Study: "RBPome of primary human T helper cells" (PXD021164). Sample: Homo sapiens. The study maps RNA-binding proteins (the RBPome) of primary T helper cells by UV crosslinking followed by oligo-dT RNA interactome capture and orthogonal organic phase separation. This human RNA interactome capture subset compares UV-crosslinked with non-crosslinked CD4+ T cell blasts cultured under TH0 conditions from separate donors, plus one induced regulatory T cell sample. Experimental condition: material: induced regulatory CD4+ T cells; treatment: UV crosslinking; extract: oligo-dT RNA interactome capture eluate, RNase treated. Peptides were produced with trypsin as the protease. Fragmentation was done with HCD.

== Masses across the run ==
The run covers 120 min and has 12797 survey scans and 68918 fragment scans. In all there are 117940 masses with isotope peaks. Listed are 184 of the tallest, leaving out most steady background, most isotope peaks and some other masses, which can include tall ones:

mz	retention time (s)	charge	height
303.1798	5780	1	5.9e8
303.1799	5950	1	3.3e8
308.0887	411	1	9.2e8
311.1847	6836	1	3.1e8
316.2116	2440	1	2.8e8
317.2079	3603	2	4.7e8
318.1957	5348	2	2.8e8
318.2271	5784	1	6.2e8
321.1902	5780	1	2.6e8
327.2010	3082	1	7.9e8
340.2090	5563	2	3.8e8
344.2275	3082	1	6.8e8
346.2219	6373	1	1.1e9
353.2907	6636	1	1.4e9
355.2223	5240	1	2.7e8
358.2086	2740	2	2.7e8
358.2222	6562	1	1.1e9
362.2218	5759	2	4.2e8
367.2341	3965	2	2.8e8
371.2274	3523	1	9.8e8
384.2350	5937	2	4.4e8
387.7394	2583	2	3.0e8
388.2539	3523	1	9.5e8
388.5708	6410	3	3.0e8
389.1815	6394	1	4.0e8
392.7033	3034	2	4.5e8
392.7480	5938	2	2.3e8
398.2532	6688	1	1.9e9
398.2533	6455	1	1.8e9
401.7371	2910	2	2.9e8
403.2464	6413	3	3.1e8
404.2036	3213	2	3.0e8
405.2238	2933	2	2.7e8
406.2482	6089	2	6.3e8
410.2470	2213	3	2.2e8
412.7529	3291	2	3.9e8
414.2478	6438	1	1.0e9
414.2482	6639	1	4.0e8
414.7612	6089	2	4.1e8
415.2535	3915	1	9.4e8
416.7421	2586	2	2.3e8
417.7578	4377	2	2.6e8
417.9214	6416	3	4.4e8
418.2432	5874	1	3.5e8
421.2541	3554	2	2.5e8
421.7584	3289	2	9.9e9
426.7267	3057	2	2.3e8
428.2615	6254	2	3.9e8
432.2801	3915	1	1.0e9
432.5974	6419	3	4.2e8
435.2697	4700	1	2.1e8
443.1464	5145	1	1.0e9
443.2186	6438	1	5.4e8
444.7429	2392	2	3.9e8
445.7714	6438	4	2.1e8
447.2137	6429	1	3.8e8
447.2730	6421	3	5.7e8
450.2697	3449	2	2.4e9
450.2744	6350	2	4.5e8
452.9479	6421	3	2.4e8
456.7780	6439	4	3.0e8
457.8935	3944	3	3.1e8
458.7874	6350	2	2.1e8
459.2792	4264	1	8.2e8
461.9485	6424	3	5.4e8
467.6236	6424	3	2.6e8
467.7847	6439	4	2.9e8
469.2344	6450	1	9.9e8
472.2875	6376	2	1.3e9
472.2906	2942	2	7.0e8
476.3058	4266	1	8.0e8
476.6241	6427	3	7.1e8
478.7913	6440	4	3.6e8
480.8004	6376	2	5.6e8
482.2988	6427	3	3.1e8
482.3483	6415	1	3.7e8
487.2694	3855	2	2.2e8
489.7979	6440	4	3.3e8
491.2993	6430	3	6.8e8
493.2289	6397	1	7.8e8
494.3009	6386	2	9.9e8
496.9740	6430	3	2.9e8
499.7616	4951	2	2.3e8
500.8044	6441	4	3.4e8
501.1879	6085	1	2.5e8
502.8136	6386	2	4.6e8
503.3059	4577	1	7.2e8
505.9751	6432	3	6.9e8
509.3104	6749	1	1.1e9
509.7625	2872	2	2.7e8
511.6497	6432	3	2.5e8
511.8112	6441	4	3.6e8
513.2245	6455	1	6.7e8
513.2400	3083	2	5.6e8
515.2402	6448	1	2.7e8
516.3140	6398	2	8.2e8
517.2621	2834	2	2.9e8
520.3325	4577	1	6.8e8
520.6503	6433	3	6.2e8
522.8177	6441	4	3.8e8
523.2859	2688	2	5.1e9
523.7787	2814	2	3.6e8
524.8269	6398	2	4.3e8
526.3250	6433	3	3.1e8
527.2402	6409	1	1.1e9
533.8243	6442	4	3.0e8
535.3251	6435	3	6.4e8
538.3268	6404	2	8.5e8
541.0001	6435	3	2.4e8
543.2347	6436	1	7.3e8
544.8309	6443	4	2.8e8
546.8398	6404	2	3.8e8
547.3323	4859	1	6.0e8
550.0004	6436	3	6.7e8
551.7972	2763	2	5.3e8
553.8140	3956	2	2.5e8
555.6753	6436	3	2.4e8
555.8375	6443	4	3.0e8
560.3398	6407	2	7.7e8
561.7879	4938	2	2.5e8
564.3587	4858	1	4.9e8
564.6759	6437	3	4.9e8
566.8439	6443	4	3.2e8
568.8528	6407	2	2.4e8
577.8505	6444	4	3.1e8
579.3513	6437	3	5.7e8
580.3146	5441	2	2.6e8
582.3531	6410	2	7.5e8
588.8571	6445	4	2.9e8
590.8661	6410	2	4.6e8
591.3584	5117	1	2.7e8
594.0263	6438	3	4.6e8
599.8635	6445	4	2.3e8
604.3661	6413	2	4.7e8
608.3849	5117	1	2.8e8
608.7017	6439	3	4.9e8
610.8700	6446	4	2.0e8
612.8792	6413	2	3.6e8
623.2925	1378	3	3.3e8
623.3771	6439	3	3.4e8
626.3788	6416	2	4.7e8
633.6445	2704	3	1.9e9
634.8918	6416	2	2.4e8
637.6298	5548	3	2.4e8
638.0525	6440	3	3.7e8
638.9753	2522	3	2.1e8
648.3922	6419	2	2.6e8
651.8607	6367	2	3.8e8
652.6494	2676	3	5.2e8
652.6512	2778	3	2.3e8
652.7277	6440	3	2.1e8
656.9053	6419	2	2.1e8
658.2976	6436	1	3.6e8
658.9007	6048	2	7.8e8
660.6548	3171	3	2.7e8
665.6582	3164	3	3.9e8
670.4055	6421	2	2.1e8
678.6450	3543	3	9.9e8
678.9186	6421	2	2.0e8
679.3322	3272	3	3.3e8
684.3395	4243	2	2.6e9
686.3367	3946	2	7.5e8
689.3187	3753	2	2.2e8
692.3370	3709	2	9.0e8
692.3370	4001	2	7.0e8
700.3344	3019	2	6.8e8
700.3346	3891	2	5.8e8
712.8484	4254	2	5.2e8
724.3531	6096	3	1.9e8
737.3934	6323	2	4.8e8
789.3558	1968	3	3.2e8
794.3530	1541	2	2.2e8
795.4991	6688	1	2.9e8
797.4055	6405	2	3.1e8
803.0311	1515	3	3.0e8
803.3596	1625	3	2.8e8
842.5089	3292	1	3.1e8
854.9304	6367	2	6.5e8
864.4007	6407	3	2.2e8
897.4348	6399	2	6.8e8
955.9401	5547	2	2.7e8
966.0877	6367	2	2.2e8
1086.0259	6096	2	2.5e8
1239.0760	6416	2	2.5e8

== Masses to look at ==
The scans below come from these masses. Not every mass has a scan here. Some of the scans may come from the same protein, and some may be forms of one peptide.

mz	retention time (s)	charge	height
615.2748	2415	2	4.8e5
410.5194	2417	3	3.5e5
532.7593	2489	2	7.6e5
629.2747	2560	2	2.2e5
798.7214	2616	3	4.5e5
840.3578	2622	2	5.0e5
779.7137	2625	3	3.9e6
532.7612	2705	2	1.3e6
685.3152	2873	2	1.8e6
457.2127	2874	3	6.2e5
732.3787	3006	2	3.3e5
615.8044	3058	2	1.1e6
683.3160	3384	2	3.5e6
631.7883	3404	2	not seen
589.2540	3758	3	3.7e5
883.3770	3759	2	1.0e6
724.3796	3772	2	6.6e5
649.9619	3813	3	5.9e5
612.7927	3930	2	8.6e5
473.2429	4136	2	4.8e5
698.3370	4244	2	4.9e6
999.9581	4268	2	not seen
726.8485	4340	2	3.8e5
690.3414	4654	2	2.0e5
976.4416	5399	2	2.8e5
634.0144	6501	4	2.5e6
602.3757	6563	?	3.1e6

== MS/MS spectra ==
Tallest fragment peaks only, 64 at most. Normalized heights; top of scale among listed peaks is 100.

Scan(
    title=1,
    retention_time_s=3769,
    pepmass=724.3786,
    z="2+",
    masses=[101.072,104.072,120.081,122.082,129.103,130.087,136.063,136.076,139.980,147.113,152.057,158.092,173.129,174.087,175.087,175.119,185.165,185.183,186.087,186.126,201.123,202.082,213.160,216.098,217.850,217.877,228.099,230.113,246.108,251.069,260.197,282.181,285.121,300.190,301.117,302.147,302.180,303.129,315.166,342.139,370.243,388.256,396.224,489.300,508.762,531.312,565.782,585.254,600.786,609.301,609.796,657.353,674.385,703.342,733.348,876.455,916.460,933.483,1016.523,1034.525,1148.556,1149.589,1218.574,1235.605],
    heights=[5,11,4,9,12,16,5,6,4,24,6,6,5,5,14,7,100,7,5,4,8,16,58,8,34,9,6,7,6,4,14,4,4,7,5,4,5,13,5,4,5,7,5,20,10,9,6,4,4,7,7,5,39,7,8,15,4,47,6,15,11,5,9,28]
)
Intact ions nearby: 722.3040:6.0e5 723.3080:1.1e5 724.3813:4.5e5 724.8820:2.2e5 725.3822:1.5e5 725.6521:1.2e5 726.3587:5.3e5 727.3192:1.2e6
Peak identities: 147.113 y1 +K | 260.197 y2 +I | 388.256 y3 +Q | 489.300 y4 +T | 674.385 y6 +GQ | 876.455 y7 +W[Oxidation] | 933.483 y8 +G | 1034.525 y9 +T | 1148.556 y10 +N | 1235.605 y11 +S | 213.160 b2 +VL | 300.190 b3 +S | 129.103 y1-18 | 130.087 y1-17 | 370.243 y3-18 | 657.353 y6-17 | 916.460 y8-17 | 1016.523 y9-18 | 508.762 y9-18(2+) | 565.782 y10-18(2+) | 1218.574 y11-17 | 609.301 y11-18(2+) | 609.796 y11-17(2+) | 282.181 b3-18 | 396.224 b4-18 | 185.165 a2 | 158.092 internal GQ-28 | 173.129 internal LS-28 | 174.087 internal SN-28 | 186.087 internal GQ | 201.123 internal LS | 202.082 internal SN | 216.098 internal NT | 230.113 internal QT | 285.121 internal SNT-18 | 303.129 internal SNT | 315.166 internal LSN | 101.072 imm(Q)
Match: VLSNTGW[Oxidation]GQTQIK
Assignment confidence: very likely
Source protein: Trinucleotide repeat-containing gene 6B protein (TNRC6B, Q9UPQ9)

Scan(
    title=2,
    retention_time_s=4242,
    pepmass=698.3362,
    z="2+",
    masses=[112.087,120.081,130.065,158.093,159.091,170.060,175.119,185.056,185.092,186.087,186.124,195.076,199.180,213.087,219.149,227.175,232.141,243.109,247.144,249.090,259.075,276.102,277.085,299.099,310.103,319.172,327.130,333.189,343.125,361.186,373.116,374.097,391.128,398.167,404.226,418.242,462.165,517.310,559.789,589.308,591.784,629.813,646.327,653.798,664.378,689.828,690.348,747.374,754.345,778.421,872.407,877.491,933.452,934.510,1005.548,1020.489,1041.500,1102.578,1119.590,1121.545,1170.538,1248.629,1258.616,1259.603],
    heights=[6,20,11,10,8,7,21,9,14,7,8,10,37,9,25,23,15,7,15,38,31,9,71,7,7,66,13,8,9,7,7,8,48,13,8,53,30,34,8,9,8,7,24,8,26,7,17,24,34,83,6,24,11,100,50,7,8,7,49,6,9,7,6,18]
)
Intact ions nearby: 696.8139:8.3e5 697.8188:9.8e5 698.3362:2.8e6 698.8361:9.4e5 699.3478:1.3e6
Peak identities: 175.119 y1 +R | 232.141 y2 +G | 319.172 y3 +S | 418.242 y4 +V | 517.310 y5 +V | 664.378 y6 +F | 778.421 y7 +N | 877.491 y8 +V | 934.510 y9 +G | 1005.548 y10 +A | 1119.590 y11 +N | 1248.629 y12 +E | 277.085 b2 +M[Oxidation]E | 391.128 b3 +N | 462.165 b4 +A | 158.093 y1-17 | 213.087 b2-64 | 259.075 b2-18 | 327.130 b3-64 | 373.116 b3-18 | 398.167 b4-64 | 249.090 a2 | 689.828 p-17(2+) | 186.087 internal NA | 219.149 internal FV-28 | 243.109 internal NAG | 247.144 internal FV | 361.186 internal VNF | 112.087 imm(R-17) | 120.081 imm(F)
Match: M[Oxidation]ENAGVNFVVSGR
Assignment confidence: near certain
Source protein: Trinucleotide repeat-containing gene 6B protein (TNRC6B, Q9UPQ9)

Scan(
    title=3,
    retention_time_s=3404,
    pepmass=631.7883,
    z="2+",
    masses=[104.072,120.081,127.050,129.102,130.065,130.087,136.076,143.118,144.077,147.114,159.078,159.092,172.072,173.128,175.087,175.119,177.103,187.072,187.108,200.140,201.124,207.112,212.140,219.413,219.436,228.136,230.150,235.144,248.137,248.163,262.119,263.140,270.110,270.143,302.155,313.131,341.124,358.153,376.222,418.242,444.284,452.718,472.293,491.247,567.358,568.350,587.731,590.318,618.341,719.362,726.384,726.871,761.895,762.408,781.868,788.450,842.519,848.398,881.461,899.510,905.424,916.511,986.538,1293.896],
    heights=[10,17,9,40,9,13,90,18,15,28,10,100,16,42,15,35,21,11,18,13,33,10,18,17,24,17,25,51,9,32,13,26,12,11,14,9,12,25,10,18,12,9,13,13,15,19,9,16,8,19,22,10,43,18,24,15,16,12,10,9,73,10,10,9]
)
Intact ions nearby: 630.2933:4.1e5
Peak identities: 147.114 y1 +K | 248.163 y2 +T | 376.222 y3 +Q | 491.247 y4 +D | 590.318 y5 +V | 719.362 y6 +E | 848.398 y7 +E | 905.424 y8 +G | 172.072 b2 +NG | 358.153 b3 +W | 129.102 y1-18 | 130.087 y1-17 | 230.150 y2-18 | 341.124 b3-17 | 144.077 a2 | 159.092 imm(W)
Match: NGWGEEVDQTK
Assignment confidence: near certain
Source protein: Trinucleotide repeat-containing gene 6B protein (TNRC6B, Q9UPQ9)

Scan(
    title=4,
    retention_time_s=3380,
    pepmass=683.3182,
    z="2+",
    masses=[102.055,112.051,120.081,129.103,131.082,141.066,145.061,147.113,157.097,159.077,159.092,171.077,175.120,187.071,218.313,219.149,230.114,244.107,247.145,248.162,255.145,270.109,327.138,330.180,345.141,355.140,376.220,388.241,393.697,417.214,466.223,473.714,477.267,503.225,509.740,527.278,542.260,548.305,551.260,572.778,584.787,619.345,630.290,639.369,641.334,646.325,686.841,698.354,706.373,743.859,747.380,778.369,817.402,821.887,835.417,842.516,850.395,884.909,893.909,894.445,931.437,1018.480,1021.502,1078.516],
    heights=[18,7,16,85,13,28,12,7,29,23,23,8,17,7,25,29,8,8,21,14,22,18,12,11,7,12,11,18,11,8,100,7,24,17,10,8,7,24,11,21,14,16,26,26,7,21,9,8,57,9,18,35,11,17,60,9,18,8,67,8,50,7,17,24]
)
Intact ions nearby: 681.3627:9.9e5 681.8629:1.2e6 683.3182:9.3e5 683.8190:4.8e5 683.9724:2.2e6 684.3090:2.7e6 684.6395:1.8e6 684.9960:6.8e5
Peak identities: 147.113 y1 +K | 248.162 y2 +T | 376.220 y3 +Q | 477.267 y4 +T | 548.305 y5 +A | 619.345 y6 +A | 706.373 y7 +S | 835.417 y8 +E | 1021.502 y9 +W | 1078.516 y10 +G | 159.077 b2 +GT | 345.141 b4 +EG | 129.103 y1-18 | 817.402 y8-18 | 141.066 b2-18 | 270.109 b3-18 | 131.082 a2 | 230.114 internal SAA | 102.055 imm(E) | 159.092 imm(W)
Match: GTEGWESAATQTK
Assignment confidence: near certain
Source protein: Trinucleotide repeat-containing gene 6B protein (TNRC6B, Q9UPQ9)

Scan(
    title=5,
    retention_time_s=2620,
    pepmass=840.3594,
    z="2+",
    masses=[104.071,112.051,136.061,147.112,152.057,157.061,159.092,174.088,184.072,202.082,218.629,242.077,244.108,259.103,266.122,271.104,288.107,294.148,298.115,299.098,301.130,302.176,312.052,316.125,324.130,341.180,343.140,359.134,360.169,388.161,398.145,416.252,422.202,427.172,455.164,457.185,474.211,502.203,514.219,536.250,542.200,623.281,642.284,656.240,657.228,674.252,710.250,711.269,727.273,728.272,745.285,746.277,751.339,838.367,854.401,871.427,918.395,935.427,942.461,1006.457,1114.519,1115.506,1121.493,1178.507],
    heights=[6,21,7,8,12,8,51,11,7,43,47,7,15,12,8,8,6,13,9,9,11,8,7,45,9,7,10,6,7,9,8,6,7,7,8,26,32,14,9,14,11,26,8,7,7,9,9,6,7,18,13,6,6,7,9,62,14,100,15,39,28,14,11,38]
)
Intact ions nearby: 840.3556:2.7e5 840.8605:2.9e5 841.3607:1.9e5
Peak identities: 147.112 y1 +K | 294.148 y2 +M[Oxidation] | 422.202 y3 +Q | 536.250 y4 +N | 623.281 y5 +S | 751.339 y6 +Q | 838.367 y7 +S | 935.427 y8 +P | 1006.457 y9 +A | 1121.493 y10 +D | 1178.507 y11 +G | 202.082 b2 +NS | 259.103 b3 +G | 316.125 b4 +G | 502.203 b5 +W | 674.252 b7 +GD | 745.285 b8 +A | 871.427 y8-64 | 918.395 y8-17 | 942.461 y9-64 | 184.072 b2-18 | 242.077 b3-17 | 298.115 b4-18 | 299.098 b4-17 | 542.200 b6-17 | 656.240 b7-18 | 657.228 b7-17 | 727.273 b8-18 | 174.088 a2 | 474.211 a5 | 244.108 internal GW | 301.130 internal GGW | 359.134 internal WGD | 388.161 internal SGGW | 642.284 internal PSQSNQ | 159.092 imm(W)
Match: NSGGWGDAPSQSNQM[Oxidation]K
Assignment confidence: near certain
Source protein: Trinucleotide repeat-containing gene 6B protein (TNRC6B, Q9UPQ9)

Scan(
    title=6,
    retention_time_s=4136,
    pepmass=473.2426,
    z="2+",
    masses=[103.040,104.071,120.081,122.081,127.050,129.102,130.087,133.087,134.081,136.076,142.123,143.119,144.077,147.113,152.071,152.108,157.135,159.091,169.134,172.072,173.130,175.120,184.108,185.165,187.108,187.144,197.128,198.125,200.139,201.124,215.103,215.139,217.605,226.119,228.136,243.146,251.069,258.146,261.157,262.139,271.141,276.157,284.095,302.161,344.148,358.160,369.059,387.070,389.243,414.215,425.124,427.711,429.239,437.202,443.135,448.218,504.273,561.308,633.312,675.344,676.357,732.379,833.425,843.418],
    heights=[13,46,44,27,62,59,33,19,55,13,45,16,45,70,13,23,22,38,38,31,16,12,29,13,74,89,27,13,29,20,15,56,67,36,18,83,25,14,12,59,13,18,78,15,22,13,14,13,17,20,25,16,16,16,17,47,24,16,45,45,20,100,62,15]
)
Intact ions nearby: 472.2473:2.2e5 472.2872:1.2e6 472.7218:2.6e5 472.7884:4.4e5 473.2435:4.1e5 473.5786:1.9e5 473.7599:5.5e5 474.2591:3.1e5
Peak identities: 147.113 y1 +K | 262.139 y2 +D | 448.218 y3 +W | 561.308 y4 +L | 675.344 y5 +N | 172.072 b1 +[Carbamidomethyl]-N | 271.141 b2 +V | 129.102 y1-18 | 130.087 y1-17 | 144.077 a1 | 243.146 a2 | 414.215 internal NLW | 159.091 imm(W)
Match: [Carbamidomethyl]-NVNLWDK
Assignment confidence: very likely
Source protein: Trinucleotide repeat-containing gene 6B protein (TNRC6B, Q9UPQ9)

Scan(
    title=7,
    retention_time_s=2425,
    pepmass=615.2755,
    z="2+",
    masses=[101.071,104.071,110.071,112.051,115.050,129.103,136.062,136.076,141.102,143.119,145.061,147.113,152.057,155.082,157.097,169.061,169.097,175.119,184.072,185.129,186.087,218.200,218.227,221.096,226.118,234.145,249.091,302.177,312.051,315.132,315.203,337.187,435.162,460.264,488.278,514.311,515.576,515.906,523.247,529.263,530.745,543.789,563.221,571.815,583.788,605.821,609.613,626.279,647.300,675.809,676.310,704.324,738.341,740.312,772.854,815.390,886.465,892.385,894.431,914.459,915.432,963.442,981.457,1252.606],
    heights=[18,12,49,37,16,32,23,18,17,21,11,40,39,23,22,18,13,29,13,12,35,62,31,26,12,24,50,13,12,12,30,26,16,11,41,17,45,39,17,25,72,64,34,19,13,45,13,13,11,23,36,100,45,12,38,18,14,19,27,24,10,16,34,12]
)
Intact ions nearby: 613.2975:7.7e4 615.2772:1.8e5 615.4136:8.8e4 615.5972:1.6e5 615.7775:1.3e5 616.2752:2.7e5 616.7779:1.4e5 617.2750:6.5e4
Peak identities: 147.113 y1 +K | 337.187 y2 +W[Trp->Kynurenin] | 523.247 y4 +GE | 738.341 y6 +SQ | 894.431 y8 +GV | 981.457 y9 +S | 249.091 b2 +M[Oxidation]T | 129.103 y1-18 | 963.442 y9-18 | 221.096 a2 | 101.071 imm(Q)
Match: M[Oxidation]TSGVSQGEW[Trp->Kynurenin]K
Assignment confidence: very likely
Source protein: Trinucleotide repeat-containing gene 6B protein (TNRC6B, Q9UPQ9)

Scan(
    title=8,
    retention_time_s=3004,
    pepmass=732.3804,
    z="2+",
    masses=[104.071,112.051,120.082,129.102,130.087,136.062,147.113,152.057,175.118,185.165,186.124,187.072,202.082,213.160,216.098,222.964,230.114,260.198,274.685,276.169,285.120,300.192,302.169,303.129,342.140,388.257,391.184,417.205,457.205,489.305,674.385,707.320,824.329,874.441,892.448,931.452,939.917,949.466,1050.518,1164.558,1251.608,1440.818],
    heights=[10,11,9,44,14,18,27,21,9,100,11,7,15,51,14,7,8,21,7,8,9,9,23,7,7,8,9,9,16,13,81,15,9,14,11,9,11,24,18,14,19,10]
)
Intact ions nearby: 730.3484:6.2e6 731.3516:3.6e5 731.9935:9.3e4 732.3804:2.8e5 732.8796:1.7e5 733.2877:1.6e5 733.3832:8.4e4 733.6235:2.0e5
Compared with scan 1, the neutral mass is about 16.00 Da heavier. The peaks in common include scan 1's b2, b3, y1, y2, y3, y4 and y6. Moved by the same mass: that scan's y7 to 892.448, y8 to 949.466, y9 to 1050.518, y10 to 1164.558, y11 to 1251.608.
Peak identities: 147.113 y1 +K | 260.198 y2 +I | 388.257 y3 +Q | 489.305 y4 +T | 674.385 y6 +GQ | 892.448 y7 +W[Dioxidation] | 949.466 y8 +G | 1050.518 y9 +T | 1164.558 y10 +N | 1251.608 y11 +S | 213.160 b2 +VL | 300.192 b3 +S | 129.102 y1-18 | 130.087 y1-17 | 874.441 y7-18 | 931.452 y8-18 | 185.165 a2 | 202.082 internal SN | 216.098 internal NT | 230.114 internal QT | 285.120 internal SNT-18 | 303.129 internal SNT
Match: VLSNTGW[Dioxidation]GQTQIK
Assignment confidence: very likely
Source protein: Trinucleotide repeat-containing gene 6B protein (TNRC6B, Q9UPQ9)

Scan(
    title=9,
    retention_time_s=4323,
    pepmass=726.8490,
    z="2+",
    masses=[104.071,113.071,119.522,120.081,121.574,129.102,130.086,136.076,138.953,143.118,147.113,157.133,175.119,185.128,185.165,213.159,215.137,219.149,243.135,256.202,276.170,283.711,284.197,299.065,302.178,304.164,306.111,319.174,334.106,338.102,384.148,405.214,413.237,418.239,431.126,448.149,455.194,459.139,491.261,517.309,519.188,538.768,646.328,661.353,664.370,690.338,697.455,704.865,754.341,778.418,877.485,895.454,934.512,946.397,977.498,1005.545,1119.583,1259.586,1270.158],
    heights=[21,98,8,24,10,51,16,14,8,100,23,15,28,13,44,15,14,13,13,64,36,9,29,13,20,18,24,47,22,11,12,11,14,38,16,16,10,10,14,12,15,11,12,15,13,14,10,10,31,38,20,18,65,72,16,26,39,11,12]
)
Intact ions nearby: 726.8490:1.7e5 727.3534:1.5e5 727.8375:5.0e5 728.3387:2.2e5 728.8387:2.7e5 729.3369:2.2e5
Peak identities: 175.119 y1 +R | 319.174 y3 +SG | 418.239 y4 +V | 517.309 y5 +V | 664.370 y6 +F | 778.418 y7 +N | 877.485 y8 +V | 934.512 y9 +G | 1005.545 y10 +A | 1119.583 y11 +N | 334.106 b2 +M[Oxidation]E[Carbamidomethyl] | 448.149 b3 +N | 519.188 b4 +A | 384.148 b3-64 | 431.126 b3-17 | 306.111 a2 | 120.081 imm(F)
Match: M[Oxidation]E[Carbamidomethyl]NAGVNFVVSGR
Assignment confidence: toss-up
Other possibilities: [Carbamidomethyl]-M[Oxidation]ENAGVNFVVSGR - long shot
Source protein: Trinucleotide repeat-containing gene 6B protein (TNRC6B, Q9UPQ9), if the peptide is right

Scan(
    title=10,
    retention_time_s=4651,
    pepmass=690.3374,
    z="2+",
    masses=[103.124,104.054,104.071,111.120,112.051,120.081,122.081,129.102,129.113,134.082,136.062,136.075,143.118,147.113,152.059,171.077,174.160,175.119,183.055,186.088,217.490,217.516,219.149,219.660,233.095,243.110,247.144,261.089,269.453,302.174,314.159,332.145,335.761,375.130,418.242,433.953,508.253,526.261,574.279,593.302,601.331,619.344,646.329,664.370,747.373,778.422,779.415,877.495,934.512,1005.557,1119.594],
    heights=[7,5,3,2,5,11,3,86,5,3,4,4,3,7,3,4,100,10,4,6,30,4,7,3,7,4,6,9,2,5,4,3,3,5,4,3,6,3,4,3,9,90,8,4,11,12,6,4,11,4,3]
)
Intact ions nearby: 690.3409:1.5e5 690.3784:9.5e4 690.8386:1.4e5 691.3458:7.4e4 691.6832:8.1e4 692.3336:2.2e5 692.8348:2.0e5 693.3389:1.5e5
Compared with scan 2, this peptide measures about 16.00 Da lighter. Recurring here: scan 2's y1, y4, y6, y7, y8, y9, y10 and y11. Shifted by that mass: that scan's b2 to 261.089, b3 to 375.130.
Peak identities: 175.119 y1 +R | 418.242 y4 +VSG | 664.370 y6 +FV | 778.422 y7 +N | 877.495 y8 +V | 934.512 y9 +G | 1005.557 y10 +A | 1119.594 y11 +N | 261.089 b2 +ME | 375.130 b3 +N | 233.095 a2 | 104.054 imm(M) | 120.081 imm(F) | 129.113 imm(R)
Match: MENAGVNFVVSGR
Assignment confidence: near certain
Source protein: Trinucleotide repeat-containing gene 6B protein (TNRC6B, Q9UPQ9)

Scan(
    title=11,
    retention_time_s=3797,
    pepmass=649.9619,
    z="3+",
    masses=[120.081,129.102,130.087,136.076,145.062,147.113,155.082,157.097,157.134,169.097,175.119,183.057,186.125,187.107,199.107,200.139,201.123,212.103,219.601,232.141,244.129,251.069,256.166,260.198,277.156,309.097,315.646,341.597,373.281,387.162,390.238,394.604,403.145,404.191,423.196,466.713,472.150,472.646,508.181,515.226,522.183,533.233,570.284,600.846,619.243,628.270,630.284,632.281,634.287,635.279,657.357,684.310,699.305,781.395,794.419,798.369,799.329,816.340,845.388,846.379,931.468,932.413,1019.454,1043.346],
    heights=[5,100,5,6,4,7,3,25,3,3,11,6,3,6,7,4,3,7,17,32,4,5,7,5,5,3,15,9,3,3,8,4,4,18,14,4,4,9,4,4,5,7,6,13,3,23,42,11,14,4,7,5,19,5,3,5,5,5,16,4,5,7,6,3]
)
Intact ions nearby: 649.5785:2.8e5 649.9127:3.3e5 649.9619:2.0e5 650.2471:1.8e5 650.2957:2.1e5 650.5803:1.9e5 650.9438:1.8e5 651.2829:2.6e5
Peak identities: 147.113 y1 +K | 634.287 y5 | 845.388 y7 +PN | 423.196 y7(2+) | 932.413 y8 +S | 466.713 y8(2+) | 1019.454 y9 +S | 387.162 b4 | 816.340 b8 | 129.102 y1-18 | 130.087 y1-17 | 244.129 y2-17 | 799.329 b8-17
Match: NGNTN[Deamidated]SLNLSSPNPM[Oxidation]ENK
Assignment confidence: long shot
Other possibilities: NGNTNSLN[Deamidated]LSSPNPM[Oxidation]ENK - long shot; N[Deamidated]GNTNSLNLSSPNPM[Oxidation]ENK - long shot
Source protein: Trinucleotide repeat-containing gene 6B protein (TNRC6B, Q9UPQ9), if the peptide is right

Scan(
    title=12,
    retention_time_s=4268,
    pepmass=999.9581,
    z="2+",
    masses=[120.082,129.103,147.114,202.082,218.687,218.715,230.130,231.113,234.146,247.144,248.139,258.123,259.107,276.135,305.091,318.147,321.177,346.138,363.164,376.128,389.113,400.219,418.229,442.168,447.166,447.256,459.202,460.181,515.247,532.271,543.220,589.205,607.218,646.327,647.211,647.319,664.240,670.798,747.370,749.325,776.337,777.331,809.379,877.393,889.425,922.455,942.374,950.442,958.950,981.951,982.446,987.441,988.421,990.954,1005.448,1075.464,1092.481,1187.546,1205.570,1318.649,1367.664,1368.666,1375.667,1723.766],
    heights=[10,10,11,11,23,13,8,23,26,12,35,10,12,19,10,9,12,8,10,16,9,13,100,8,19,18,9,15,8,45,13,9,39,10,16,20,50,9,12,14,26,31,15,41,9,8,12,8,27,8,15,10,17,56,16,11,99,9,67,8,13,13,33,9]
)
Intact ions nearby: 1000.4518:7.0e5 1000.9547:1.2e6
Peak identities: 147.114 y1 +K | 234.146 y2 +S | 321.177 y3 +S | 418.229 y4 +P | 532.271 y5 +N | 776.337 y7 +ED | 877.393 y8 +T | 1005.448 y9 +Q | 1092.481 y10 +S | 1205.570 y11 +L | 1318.649 y12 +L | 1375.667 y13 +G | 1723.766 y16 +SNM[Oxidation] | 276.135 b2 +QF | 363.164 b3 +S | 129.103 y1-18 | 400.219 y4-18 | 515.247 y5-17 | 987.441 y9-18 | 988.421 y9-17 | 1075.464 y10-17 | 1187.546 y11-18 | 258.123 b2-18 | 259.107 b2-17 | 346.138 b3-17 | 459.202 b4-18 | 460.181 b4-17 | 607.218 b5-17 | 664.240 b6-17 | 777.331 b7-17 | 889.425 b8-18 | 248.139 a2 | 990.954 p-18(2+) | 202.082 internal SN | 318.147 internal M[Oxidation]GL | 120.082 imm(F)
Match: QFSNM[Oxidation]GLLSQTEDNPSSK
Assignment confidence: near certain
Source protein: Trinucleotide repeat-containing gene 6B protein (TNRC6B, Q9UPQ9)

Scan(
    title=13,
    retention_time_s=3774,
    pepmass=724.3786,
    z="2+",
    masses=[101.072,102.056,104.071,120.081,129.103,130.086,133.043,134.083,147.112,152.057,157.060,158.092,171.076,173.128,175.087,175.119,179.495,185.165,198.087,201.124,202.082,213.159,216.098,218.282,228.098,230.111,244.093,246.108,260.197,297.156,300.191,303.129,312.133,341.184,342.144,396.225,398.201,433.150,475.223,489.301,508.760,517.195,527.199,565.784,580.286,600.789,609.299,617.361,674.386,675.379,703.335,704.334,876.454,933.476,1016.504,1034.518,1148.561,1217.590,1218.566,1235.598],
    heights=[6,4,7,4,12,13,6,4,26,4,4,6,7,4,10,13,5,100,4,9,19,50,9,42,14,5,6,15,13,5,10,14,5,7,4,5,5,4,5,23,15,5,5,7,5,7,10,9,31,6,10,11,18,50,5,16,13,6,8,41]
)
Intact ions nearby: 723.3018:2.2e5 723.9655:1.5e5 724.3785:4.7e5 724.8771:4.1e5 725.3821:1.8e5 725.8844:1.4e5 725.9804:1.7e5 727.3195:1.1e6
Same precursor as scan 1 and at about the same time. Shared peaks include scan 1's y2, y4, y6, y7, y8, y9, y10 and y11.
Peak identities: 147.112 y1 +K | 260.197 y2 +I | 489.301 y4 +TQ | 617.361 y5 +Q | 674.386 y6 +G | 876.454 y7 +W[Oxidation] | 933.476 y8 +G | 1034.518 y9 +T | 1148.561 y10 +N | 1235.598 y11 +S | 213.159 b2 +VL | 300.191 b3 +S | 129.103 y1-18 | 130.086 y1-17 | 1016.504 y9-18 | 508.760 y9-18(2+) | 565.784 y10-18(2+) | 1217.590 y11-18 | 1218.566 y11-17 | 609.299 y11-18(2+) | 396.225 b4-18 | 185.165 a2 | 173.128 internal LS-28 | 198.087 internal NT-18 | 201.124 internal LS | 202.082 internal SN | 216.098 internal NT | 230.111 internal QT | 303.129 internal SNT | 101.072 imm(Q)
Match: VLSNTGW[Oxidation]GQTQIK
Assignment confidence: very likely
Source protein: Trinucleotide repeat-containing gene 6B protein (TNRC6B, Q9UPQ9)

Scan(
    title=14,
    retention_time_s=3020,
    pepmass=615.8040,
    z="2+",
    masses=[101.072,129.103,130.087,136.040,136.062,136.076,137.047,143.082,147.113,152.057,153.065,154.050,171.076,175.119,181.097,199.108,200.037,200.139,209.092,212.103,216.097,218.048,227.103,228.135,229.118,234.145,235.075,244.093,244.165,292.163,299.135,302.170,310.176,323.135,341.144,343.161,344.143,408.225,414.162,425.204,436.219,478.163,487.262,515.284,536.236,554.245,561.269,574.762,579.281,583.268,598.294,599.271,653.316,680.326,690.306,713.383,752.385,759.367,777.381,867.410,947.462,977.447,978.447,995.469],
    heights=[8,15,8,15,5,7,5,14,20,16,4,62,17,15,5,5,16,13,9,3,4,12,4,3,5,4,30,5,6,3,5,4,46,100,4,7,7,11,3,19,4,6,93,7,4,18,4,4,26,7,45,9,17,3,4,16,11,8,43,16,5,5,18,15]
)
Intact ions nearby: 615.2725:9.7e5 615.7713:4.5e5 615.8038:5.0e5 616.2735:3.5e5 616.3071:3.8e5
Peak identities: 147.113 y1 +K | 234.145 y2 +S | 579.281 y5 +PM[Oxidation]T | 680.326 y6 +T | 777.381 y7 +P | 227.103 b2 +EP | 341.144 b3 +N | 129.103 y1-18 | 130.087 y1-17 | 515.284 y5-64 | 561.269 y5-18 | 713.383 y7-64 | 759.367 y7-18 | 209.092 b2-18 | 323.135 b3-18 | 436.219 b4-18 | 199.108 a2
Match: EPNLPTPM[Oxidation]TSK
Assignment confidence: near certain
Source protein: Trinucleotide repeat-containing gene 6B protein (TNRC6B, Q9UPQ9)
Probable second peptide in the scan: SM[Oxidation]QDVVEDYK/2 at m/z 615.27, with 235.075 b2 | 310.176 y2 | 425.204 y3 | 478.163 b4 | 554.245 y4 | 653.316 y5 | 752.385 y6 | 867.410 y7 | 995.469 y8

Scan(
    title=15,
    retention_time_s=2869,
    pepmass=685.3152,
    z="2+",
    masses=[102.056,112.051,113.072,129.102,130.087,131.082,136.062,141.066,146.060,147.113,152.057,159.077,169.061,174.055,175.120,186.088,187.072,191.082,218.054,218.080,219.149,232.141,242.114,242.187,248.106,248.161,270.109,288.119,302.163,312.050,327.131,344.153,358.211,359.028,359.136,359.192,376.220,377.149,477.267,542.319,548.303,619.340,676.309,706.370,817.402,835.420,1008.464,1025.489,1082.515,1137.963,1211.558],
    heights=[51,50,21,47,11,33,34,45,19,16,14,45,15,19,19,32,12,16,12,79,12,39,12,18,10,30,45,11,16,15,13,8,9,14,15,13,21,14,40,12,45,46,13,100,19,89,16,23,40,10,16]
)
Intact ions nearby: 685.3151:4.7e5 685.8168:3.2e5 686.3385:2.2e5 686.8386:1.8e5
Relative to scan 4, the neutral mass is about 3.99 Da heavier. The peaks in common include scan 4's y1, y2, y3, y4, y5, y6, y7 and y8. Moved by the same mass: scan 4's y9 to 1025.489, y10 to 1082.515.
Peak identities: 147.113 y1 +K | 248.161 y2 +T | 376.220 y3 +Q | 477.267 y4 +T | 548.303 y5 +A | 619.340 y6 +A | 706.370 y7 +S | 835.420 y8 +E | 1025.489 y9 +W[Trp->Kynurenin] | 1082.515 y10 +G | 1211.558 y11 +E | 159.077 b2 +GT | 288.119 b3 +E | 129.102 y1-18 | 130.087 y1-17 | 358.211 y3-18 | 359.192 y3-17 | 817.402 y8-18 | 1008.464 y9-17 | 141.066 b2-18 | 270.109 b3-18 | 327.131 b4-18 | 131.082 a2 | 676.309 p-18(2+) | 169.061 internal EG-18 | 187.072 internal EG | 359.136 internal EGW[Trp->Kynurenin]-18 | 377.149 internal EGW[Trp->Kynurenin] | 102.056 imm(E)
Match: GTEGW[Trp->Kynurenin]ESAATQTK
Assignment confidence: very likely
Source protein: Trinucleotide repeat-containing gene 6B protein (TNRC6B, Q9UPQ9)

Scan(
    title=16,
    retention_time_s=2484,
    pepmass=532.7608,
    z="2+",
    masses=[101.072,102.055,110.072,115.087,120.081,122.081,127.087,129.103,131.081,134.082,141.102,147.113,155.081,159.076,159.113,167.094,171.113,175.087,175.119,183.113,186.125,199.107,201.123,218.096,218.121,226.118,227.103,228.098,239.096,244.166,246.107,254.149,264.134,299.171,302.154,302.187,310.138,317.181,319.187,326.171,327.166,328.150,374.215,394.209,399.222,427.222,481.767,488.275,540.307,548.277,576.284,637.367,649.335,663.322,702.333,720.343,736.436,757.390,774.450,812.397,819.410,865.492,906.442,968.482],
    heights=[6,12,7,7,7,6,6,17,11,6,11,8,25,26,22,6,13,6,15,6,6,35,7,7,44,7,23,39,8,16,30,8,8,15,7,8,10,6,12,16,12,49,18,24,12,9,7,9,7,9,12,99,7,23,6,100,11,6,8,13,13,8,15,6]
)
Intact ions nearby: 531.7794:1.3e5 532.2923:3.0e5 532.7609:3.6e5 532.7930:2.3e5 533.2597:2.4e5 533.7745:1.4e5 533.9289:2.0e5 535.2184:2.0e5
Peak identities: 175.119 y1 +R | 374.215 y4 +GAA | 576.284 y5 +W[Oxidation] | 663.322 y6 +S | 720.343 y7 +G | 819.410 y8 +V | 906.442 y9 +S | 159.076 b2 +TG | 246.107 b3 +S | 702.333 y7-18 | 228.098 b3-18 | 327.166 b4-18 | 131.081 a2
Match: TGSVGSW[Oxidation]GAAR
Assignment confidence: very likely
Source protein: Trinucleotide repeat-containing gene 6B protein (TNRC6B, Q9UPQ9)

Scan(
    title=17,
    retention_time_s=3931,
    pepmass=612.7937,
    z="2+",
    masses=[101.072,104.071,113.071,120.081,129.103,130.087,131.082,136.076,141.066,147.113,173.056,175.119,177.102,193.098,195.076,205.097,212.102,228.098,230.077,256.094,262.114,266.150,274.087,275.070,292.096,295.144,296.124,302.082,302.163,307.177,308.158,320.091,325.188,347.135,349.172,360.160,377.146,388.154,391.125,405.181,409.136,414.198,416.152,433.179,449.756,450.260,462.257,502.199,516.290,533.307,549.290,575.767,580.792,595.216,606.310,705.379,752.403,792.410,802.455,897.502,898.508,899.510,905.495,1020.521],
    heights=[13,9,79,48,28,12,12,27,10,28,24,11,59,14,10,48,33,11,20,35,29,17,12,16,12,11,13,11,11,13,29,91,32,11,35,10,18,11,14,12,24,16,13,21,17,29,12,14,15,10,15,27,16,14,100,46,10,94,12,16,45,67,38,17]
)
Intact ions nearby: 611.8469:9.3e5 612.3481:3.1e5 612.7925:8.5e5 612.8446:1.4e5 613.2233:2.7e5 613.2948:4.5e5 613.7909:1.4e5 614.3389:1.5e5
Peak identities: 147.113 y1 +K | 349.172 y3 +SD | 462.257 y4 +L | 549.290 y5 +S | 606.310 y6 +G | 705.379 y7 +V | 792.410 y8 +S | 905.495 y9 +L | 1020.521 y10 +D | 320.091 b2 +[Carbamidomethyl]-M[Oxidation]D | 433.179 b3 +L | 129.103 y1-18 | 130.087 y1-17 | 295.144 y6-17(2+) | 256.094 b2-64 | 302.082 b2-18 | 502.199 b4-18 | 292.096 a2 | 405.181 a3 | 580.792 p-64(2+)
Match: [Carbamidomethyl]-M[Oxidation]DLSVGSLSDK
Assignment confidence: very likely
Source protein: Trinucleotide repeat-containing gene 6B protein (TNRC6B, Q9UPQ9)

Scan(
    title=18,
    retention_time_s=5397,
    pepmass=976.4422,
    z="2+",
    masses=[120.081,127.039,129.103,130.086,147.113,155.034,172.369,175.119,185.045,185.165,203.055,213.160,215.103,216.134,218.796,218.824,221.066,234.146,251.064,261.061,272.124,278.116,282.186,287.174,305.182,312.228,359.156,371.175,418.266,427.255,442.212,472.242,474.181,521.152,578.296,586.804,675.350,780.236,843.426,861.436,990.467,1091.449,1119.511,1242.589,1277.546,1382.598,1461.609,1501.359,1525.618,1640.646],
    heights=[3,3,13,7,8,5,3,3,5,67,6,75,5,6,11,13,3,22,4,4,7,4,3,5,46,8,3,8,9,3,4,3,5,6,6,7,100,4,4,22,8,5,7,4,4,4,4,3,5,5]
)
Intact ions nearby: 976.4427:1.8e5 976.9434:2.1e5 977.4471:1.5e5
Peak identities: 147.113 y1 +K | 234.146 y2 +S | 305.182 y3 +A | 418.266 y4 +I | 578.296 y5 +C[Carbamidomethyl] | 675.350 y6 +P | 861.436 y7 +W | 990.467 y8 +E | 1119.511 y9 +E | 1525.618 y13 | 1640.646 y14 +D | 213.160 b2 +VI | 312.228 b3 +V | 427.255 b4 +D | 1091.449 b10 | 1277.546 b11 +W | 129.103 y1-18 | 130.086 y1-17 | 216.134 y2-18 | 287.174 y3-18 | 843.426 y7-18 | 185.165 a2 | 215.103 internal VD | 272.124 internal VDG | 359.156 internal VDGS | 371.175 internal PC[Carbamidomethyl]I | 442.212 internal PC[Carbamidomethyl]IA | 521.152 internal DM[Oxidation]EE
Match: VIVDGSDM[Oxidation]EEWPC[Carbamidomethyl]IASK
Assignment confidence: near certain
Source protein: Trinucleotide repeat-containing gene 6B protein (TNRC6B, Q9UPQ9)

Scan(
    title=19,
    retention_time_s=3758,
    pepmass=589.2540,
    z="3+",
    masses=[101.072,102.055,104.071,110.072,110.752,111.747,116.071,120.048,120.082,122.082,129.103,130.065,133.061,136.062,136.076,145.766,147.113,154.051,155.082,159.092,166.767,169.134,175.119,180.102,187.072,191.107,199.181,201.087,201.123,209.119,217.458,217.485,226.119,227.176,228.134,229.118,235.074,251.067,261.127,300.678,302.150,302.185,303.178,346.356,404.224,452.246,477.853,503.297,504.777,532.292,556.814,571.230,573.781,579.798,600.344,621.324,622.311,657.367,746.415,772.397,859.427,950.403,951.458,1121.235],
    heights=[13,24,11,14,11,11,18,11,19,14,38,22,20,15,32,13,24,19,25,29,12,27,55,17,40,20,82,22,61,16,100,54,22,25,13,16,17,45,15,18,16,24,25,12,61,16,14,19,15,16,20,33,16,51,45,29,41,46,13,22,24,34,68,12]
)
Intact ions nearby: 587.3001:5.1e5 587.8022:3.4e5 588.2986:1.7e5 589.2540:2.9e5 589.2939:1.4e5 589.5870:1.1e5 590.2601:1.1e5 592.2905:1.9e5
Peak identities: 175.119 y1 +R | 303.178 y3 +GA | 404.224 y4 +T | 503.297 y5 +V | 600.344 y6 +P | 300.678 y6(2+) | 657.367 y7 +G | 772.397 y8 +D | 859.427 y9 +S | 235.074 b2 +SM[Oxidation] | 101.072 imm(Q) | 102.055 imm(E) | 159.092 imm(W)
Match: SM[Oxidation]QDGWGESDGPVTGAR
Assignment confidence: near certain
Source protein: Trinucleotide repeat-containing gene 6B protein (TNRC6B, Q9UPQ9)

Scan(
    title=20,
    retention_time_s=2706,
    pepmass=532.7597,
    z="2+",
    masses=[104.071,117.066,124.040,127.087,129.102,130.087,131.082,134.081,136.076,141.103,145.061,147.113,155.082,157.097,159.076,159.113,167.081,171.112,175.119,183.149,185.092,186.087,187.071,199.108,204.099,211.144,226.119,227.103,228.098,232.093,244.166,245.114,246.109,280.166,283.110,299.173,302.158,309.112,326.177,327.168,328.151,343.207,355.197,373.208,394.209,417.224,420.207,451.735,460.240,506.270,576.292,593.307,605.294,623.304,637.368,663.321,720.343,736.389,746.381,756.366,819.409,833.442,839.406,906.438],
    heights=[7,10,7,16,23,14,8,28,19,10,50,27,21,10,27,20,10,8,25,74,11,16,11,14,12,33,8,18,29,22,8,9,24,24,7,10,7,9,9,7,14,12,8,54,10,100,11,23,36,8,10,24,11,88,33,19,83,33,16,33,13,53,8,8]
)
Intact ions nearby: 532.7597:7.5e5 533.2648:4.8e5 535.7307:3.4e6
Same precursor as scan 16, but 4 min later. Recurring here: that scan's b2, b3, y1, y5, y6, y7, y8 and y9.
Peak identities: 175.119 y1 +R | 576.292 y5 | 663.321 y6 +S | 720.343 y7 +G | 819.409 y8 +V | 906.438 y9 +S | 159.076 b2 +TG | 246.109 b3 +S | 228.098 b3-18 | 327.168 b4-18 | 131.082 a2
Match: TGSVGSW[Oxidation]GAAR
Assignment confidence: likely
Source protein: Trinucleotide repeat-containing gene 6B protein (TNRC6B, Q9UPQ9), if the peptide is right

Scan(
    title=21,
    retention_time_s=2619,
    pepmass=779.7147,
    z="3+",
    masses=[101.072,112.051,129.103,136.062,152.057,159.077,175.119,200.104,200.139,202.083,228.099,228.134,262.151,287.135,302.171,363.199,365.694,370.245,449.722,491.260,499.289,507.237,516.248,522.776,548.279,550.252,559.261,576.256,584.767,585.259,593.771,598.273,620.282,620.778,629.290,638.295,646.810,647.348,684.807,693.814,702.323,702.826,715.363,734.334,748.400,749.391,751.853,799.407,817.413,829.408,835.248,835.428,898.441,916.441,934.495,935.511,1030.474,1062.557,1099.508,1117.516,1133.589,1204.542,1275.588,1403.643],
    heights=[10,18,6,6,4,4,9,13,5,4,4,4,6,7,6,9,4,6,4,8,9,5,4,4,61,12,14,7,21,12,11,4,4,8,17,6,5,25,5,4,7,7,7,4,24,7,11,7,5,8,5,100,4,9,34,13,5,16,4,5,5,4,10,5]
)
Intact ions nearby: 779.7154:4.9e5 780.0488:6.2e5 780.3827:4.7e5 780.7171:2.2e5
Peak identities: 175.119 y1 +R | 262.151 y2 +S | 363.199 y3 +T | 491.260 y4 +Q | 548.279 y5 +G | 647.348 y6 +V | 748.400 y7 +T | 835.428 y8 +S | 934.495 y9 +V | 1062.557 y10 +Q | 1133.589 y11 +A | 370.245 b4 | 499.289 b5 +E | 715.363 b7 +TD | 829.408 b8 +N | 916.441 b9 +S | 1030.474 b10 +N | 1117.516 b11 +S | 559.261 b11(2+) | 1204.542 b12 +S | 1275.588 b13 +A | 638.295 b13(2+) | 1403.643 b14 +Q | 702.323 b14(2+) | 751.853 b15(2+) +V | 365.694 y7-18(2+) | 817.413 y8-18 | 522.776 y10-18(2+) | 449.722 b9-18(2+) | 507.237 b10-17(2+) | 1099.508 b11-18 | 550.252 b11-18(2+) | 593.771 b12-18(2+) | 629.290 b13-18(2+) | 693.814 b14-17(2+) | 159.077 internal SA | 200.104 internal AQ | 200.139 internal QV-28 | 202.083 internal NS | 228.134 internal QV | 287.135 internal SAQ | 101.072 imm(Q) | 702.826 b14(2+) iso1
Match: KGALETDNSNSSAQVSTVGQTSR
Assignment confidence: near certain
Source protein: Trinucleotide repeat-containing gene 6B protein (TNRC6B, Q9UPQ9)

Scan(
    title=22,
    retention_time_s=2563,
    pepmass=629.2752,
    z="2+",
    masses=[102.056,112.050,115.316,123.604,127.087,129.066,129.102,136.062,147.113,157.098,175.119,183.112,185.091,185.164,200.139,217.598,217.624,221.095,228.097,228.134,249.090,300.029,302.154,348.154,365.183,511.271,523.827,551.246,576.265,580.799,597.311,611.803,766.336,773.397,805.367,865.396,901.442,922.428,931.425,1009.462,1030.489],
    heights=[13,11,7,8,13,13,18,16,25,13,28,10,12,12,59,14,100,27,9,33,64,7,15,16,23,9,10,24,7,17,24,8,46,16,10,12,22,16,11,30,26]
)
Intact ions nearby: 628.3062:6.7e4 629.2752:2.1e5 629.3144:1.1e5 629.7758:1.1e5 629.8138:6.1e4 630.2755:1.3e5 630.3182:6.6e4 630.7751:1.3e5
Against scan 7, this peptide measures about 28.00 Da heavier. Recurring here: scan 7's b2 and y1. Shifted by that mass: that scan's y2 to 365.183, y4 to 551.246, y6 to 766.336, y8 to 922.428, y9 to 1009.462.
Peak identities: 147.113 y1 +K | 365.183 y2 +W[Dioxidation] | 551.246 y4 +GE | 766.336 y6 +SQ | 865.396 y7 +V | 922.428 y8 +G | 1009.462 y9 +S | 249.090 b2 +M[Oxidation]T | 129.102 y1-18 | 348.154 y2-17 | 185.091 b2-64 | 221.095 a2 | 102.056 imm(E)
Match: M[Oxidation]TSGVSQGEW[Dioxidation]K
Assignment confidence: very likely
Source protein: Trinucleotide repeat-containing gene 6B protein (TNRC6B, Q9UPQ9)

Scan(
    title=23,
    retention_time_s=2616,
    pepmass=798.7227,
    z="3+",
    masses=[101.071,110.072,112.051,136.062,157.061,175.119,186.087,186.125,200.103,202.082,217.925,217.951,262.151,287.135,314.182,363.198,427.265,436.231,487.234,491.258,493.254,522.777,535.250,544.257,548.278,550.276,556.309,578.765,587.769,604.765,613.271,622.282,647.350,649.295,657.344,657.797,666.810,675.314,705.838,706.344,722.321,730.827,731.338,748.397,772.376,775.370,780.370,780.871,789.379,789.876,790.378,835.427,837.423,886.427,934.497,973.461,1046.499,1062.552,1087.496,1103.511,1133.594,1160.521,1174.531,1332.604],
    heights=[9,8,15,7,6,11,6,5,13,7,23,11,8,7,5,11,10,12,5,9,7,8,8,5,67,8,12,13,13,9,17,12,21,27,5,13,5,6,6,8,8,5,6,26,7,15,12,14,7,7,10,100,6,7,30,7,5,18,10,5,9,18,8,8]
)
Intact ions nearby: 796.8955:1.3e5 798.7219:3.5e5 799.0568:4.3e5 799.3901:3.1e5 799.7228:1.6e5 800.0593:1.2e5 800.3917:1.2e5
Relative to scan 21, the neutral mass is about 57.02 Da heavier. The peaks in common include that scan's y4, y5, y6, y7, y8, y9, y10 and y11. Shifted by that mass: that scan's b4 to 427.265, b5 to 556.309, b7 to 772.376, b8 to 886.427, b9 to 973.461.
Peak identities: 175.119 y1 +R | 262.151 y2 +S | 363.198 y3 +T | 491.258 y4 +Q | 548.278 y5 +G | 647.350 y6 +V | 748.397 y7 +T | 835.427 y8 +S | 934.497 y9 +V | 1062.552 y10 +Q | 1133.594 y11 +A | 186.125 b1 +[Carbamidomethyl]-K | 314.182 b3 +GA | 427.265 b4 +L | 556.309 b5 +E | 772.376 b7 +TD | 886.427 b8 +N | 973.461 b9 +S | 487.234 b9(2+) | 1087.496 b10 +N | 544.257 b10(2+) | 1174.531 b11 +S | 587.769 b11(2+) | 1332.604 b13 +SA | 666.810 b13(2+) | 730.827 b14(2+) +Q | 780.370 b15(2+) +V | 522.777 y10-18(2+) | 535.250 b10-18(2+) | 578.765 b11-18(2+) | 622.282 b12-18(2+) | 657.797 b13-18(2+) | 722.321 b14-17(2+) | 186.087 internal GQ | 200.103 internal AQ | 202.082 internal NS | 287.135 internal SAQ | 101.071 imm(Q) | 780.871 b15(2+) iso1
Match: [Carbamidomethyl]-KGALETDNSNSSAQVSTVGQTSR
Assignment confidence: likely
Other possibilities: K[Carbamidomethyl]GALETDNSNSSAQVSTVGQTSR - long shot
Source protein: Trinucleotide repeat-containing gene 6B protein (TNRC6B, Q9UPQ9), if the peptide is right

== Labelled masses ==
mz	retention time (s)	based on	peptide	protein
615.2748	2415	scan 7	M[Oxidation]TSGVSQGEW[Trp->Kynurenin]K	TNRC6B
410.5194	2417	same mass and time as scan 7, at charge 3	M[Oxidation]TSGVSQGEW[Trp->Kynurenin]K	TNRC6B
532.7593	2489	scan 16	TGSVGSW[Oxidation]GAAR	TNRC6B
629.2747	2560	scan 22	M[Oxidation]TSGVSQGEW[Dioxidation]K	TNRC6B
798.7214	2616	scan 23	[Carbamidomethyl]-KGALETDNSNSSAQVSTVGQTSR (uncertain)	TNRC6B, if the peptide is right
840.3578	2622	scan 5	NSGGWGDAPSQSNQM[Oxidation]K	TNRC6B
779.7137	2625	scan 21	KGALETDNSNSSAQVSTVGQTSR	TNRC6B
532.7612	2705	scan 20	TGSVGSW[Oxidation]GAAR (uncertain)	TNRC6B, if the peptide is right
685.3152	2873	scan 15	GTEGW[Trp->Kynurenin]ESAATQTK	TNRC6B
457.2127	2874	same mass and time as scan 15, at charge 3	GTEGW[Trp->Kynurenin]ESAATQTK	TNRC6B
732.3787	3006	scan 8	VLSNTGW[Dioxidation]GQTQIK	TNRC6B
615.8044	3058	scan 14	EPNLPTPM[Oxidation]TSK	TNRC6B
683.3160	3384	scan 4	GTEGWESAATQTK	TNRC6B
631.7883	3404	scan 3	NGWGEEVDQTK	TNRC6B
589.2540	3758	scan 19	SM[Oxidation]QDGWGESDGPVTGAR	TNRC6B
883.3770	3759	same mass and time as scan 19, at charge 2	SM[Oxidation]QDGWGESDGPVTGAR	TNRC6B
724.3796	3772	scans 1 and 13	VLSNTGW[Oxidation]GQTQIK	TNRC6B
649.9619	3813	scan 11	NGNTN[Deamidated]SLNLSSPNPM[Oxidation]ENK (only a guess)	TNRC6B, if the peptide is right
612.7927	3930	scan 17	[Carbamidomethyl]-M[Oxidation]DLSVGSLSDK	TNRC6B
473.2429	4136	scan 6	[Carbamidomethyl]-NVNLWDK	TNRC6B
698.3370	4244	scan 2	M[Oxidation]ENAGVNFVVSGR	TNRC6B
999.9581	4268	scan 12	QFSNM[Oxidation]GLLSQTEDNPSSK	TNRC6B
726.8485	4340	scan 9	M[Oxidation]E[Carbamidomethyl]NAGVNFVVSGR (only a guess)	TNRC6B, if the peptide is right
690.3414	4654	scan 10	MENAGVNFVVSGR	TNRC6B
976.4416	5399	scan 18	VIVDGSDM[Oxidation]EEWPC[Carbamidomethyl]IASK	TNRC6B
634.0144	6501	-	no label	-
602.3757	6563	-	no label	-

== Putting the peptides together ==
- Scans 1, 2, 3, 4, 5, 6, 7, 8, 10, 12, 13, 14, 15, 16, 17, 18, 19, 21 and 22: 14 peptides of Trinucleotide repeat-containing gene 6B protein (TNRC6B, Q9UPQ9). These scans cover residues 190-206, 322-344, 350-362, 419-429, 502-512, 617-629, 649-677, 747-757, 906-912, 922-932, 992-1008 and 1065-1093 of its 1833 residues. Scans 9, 11, 20 and 23 may belong here too.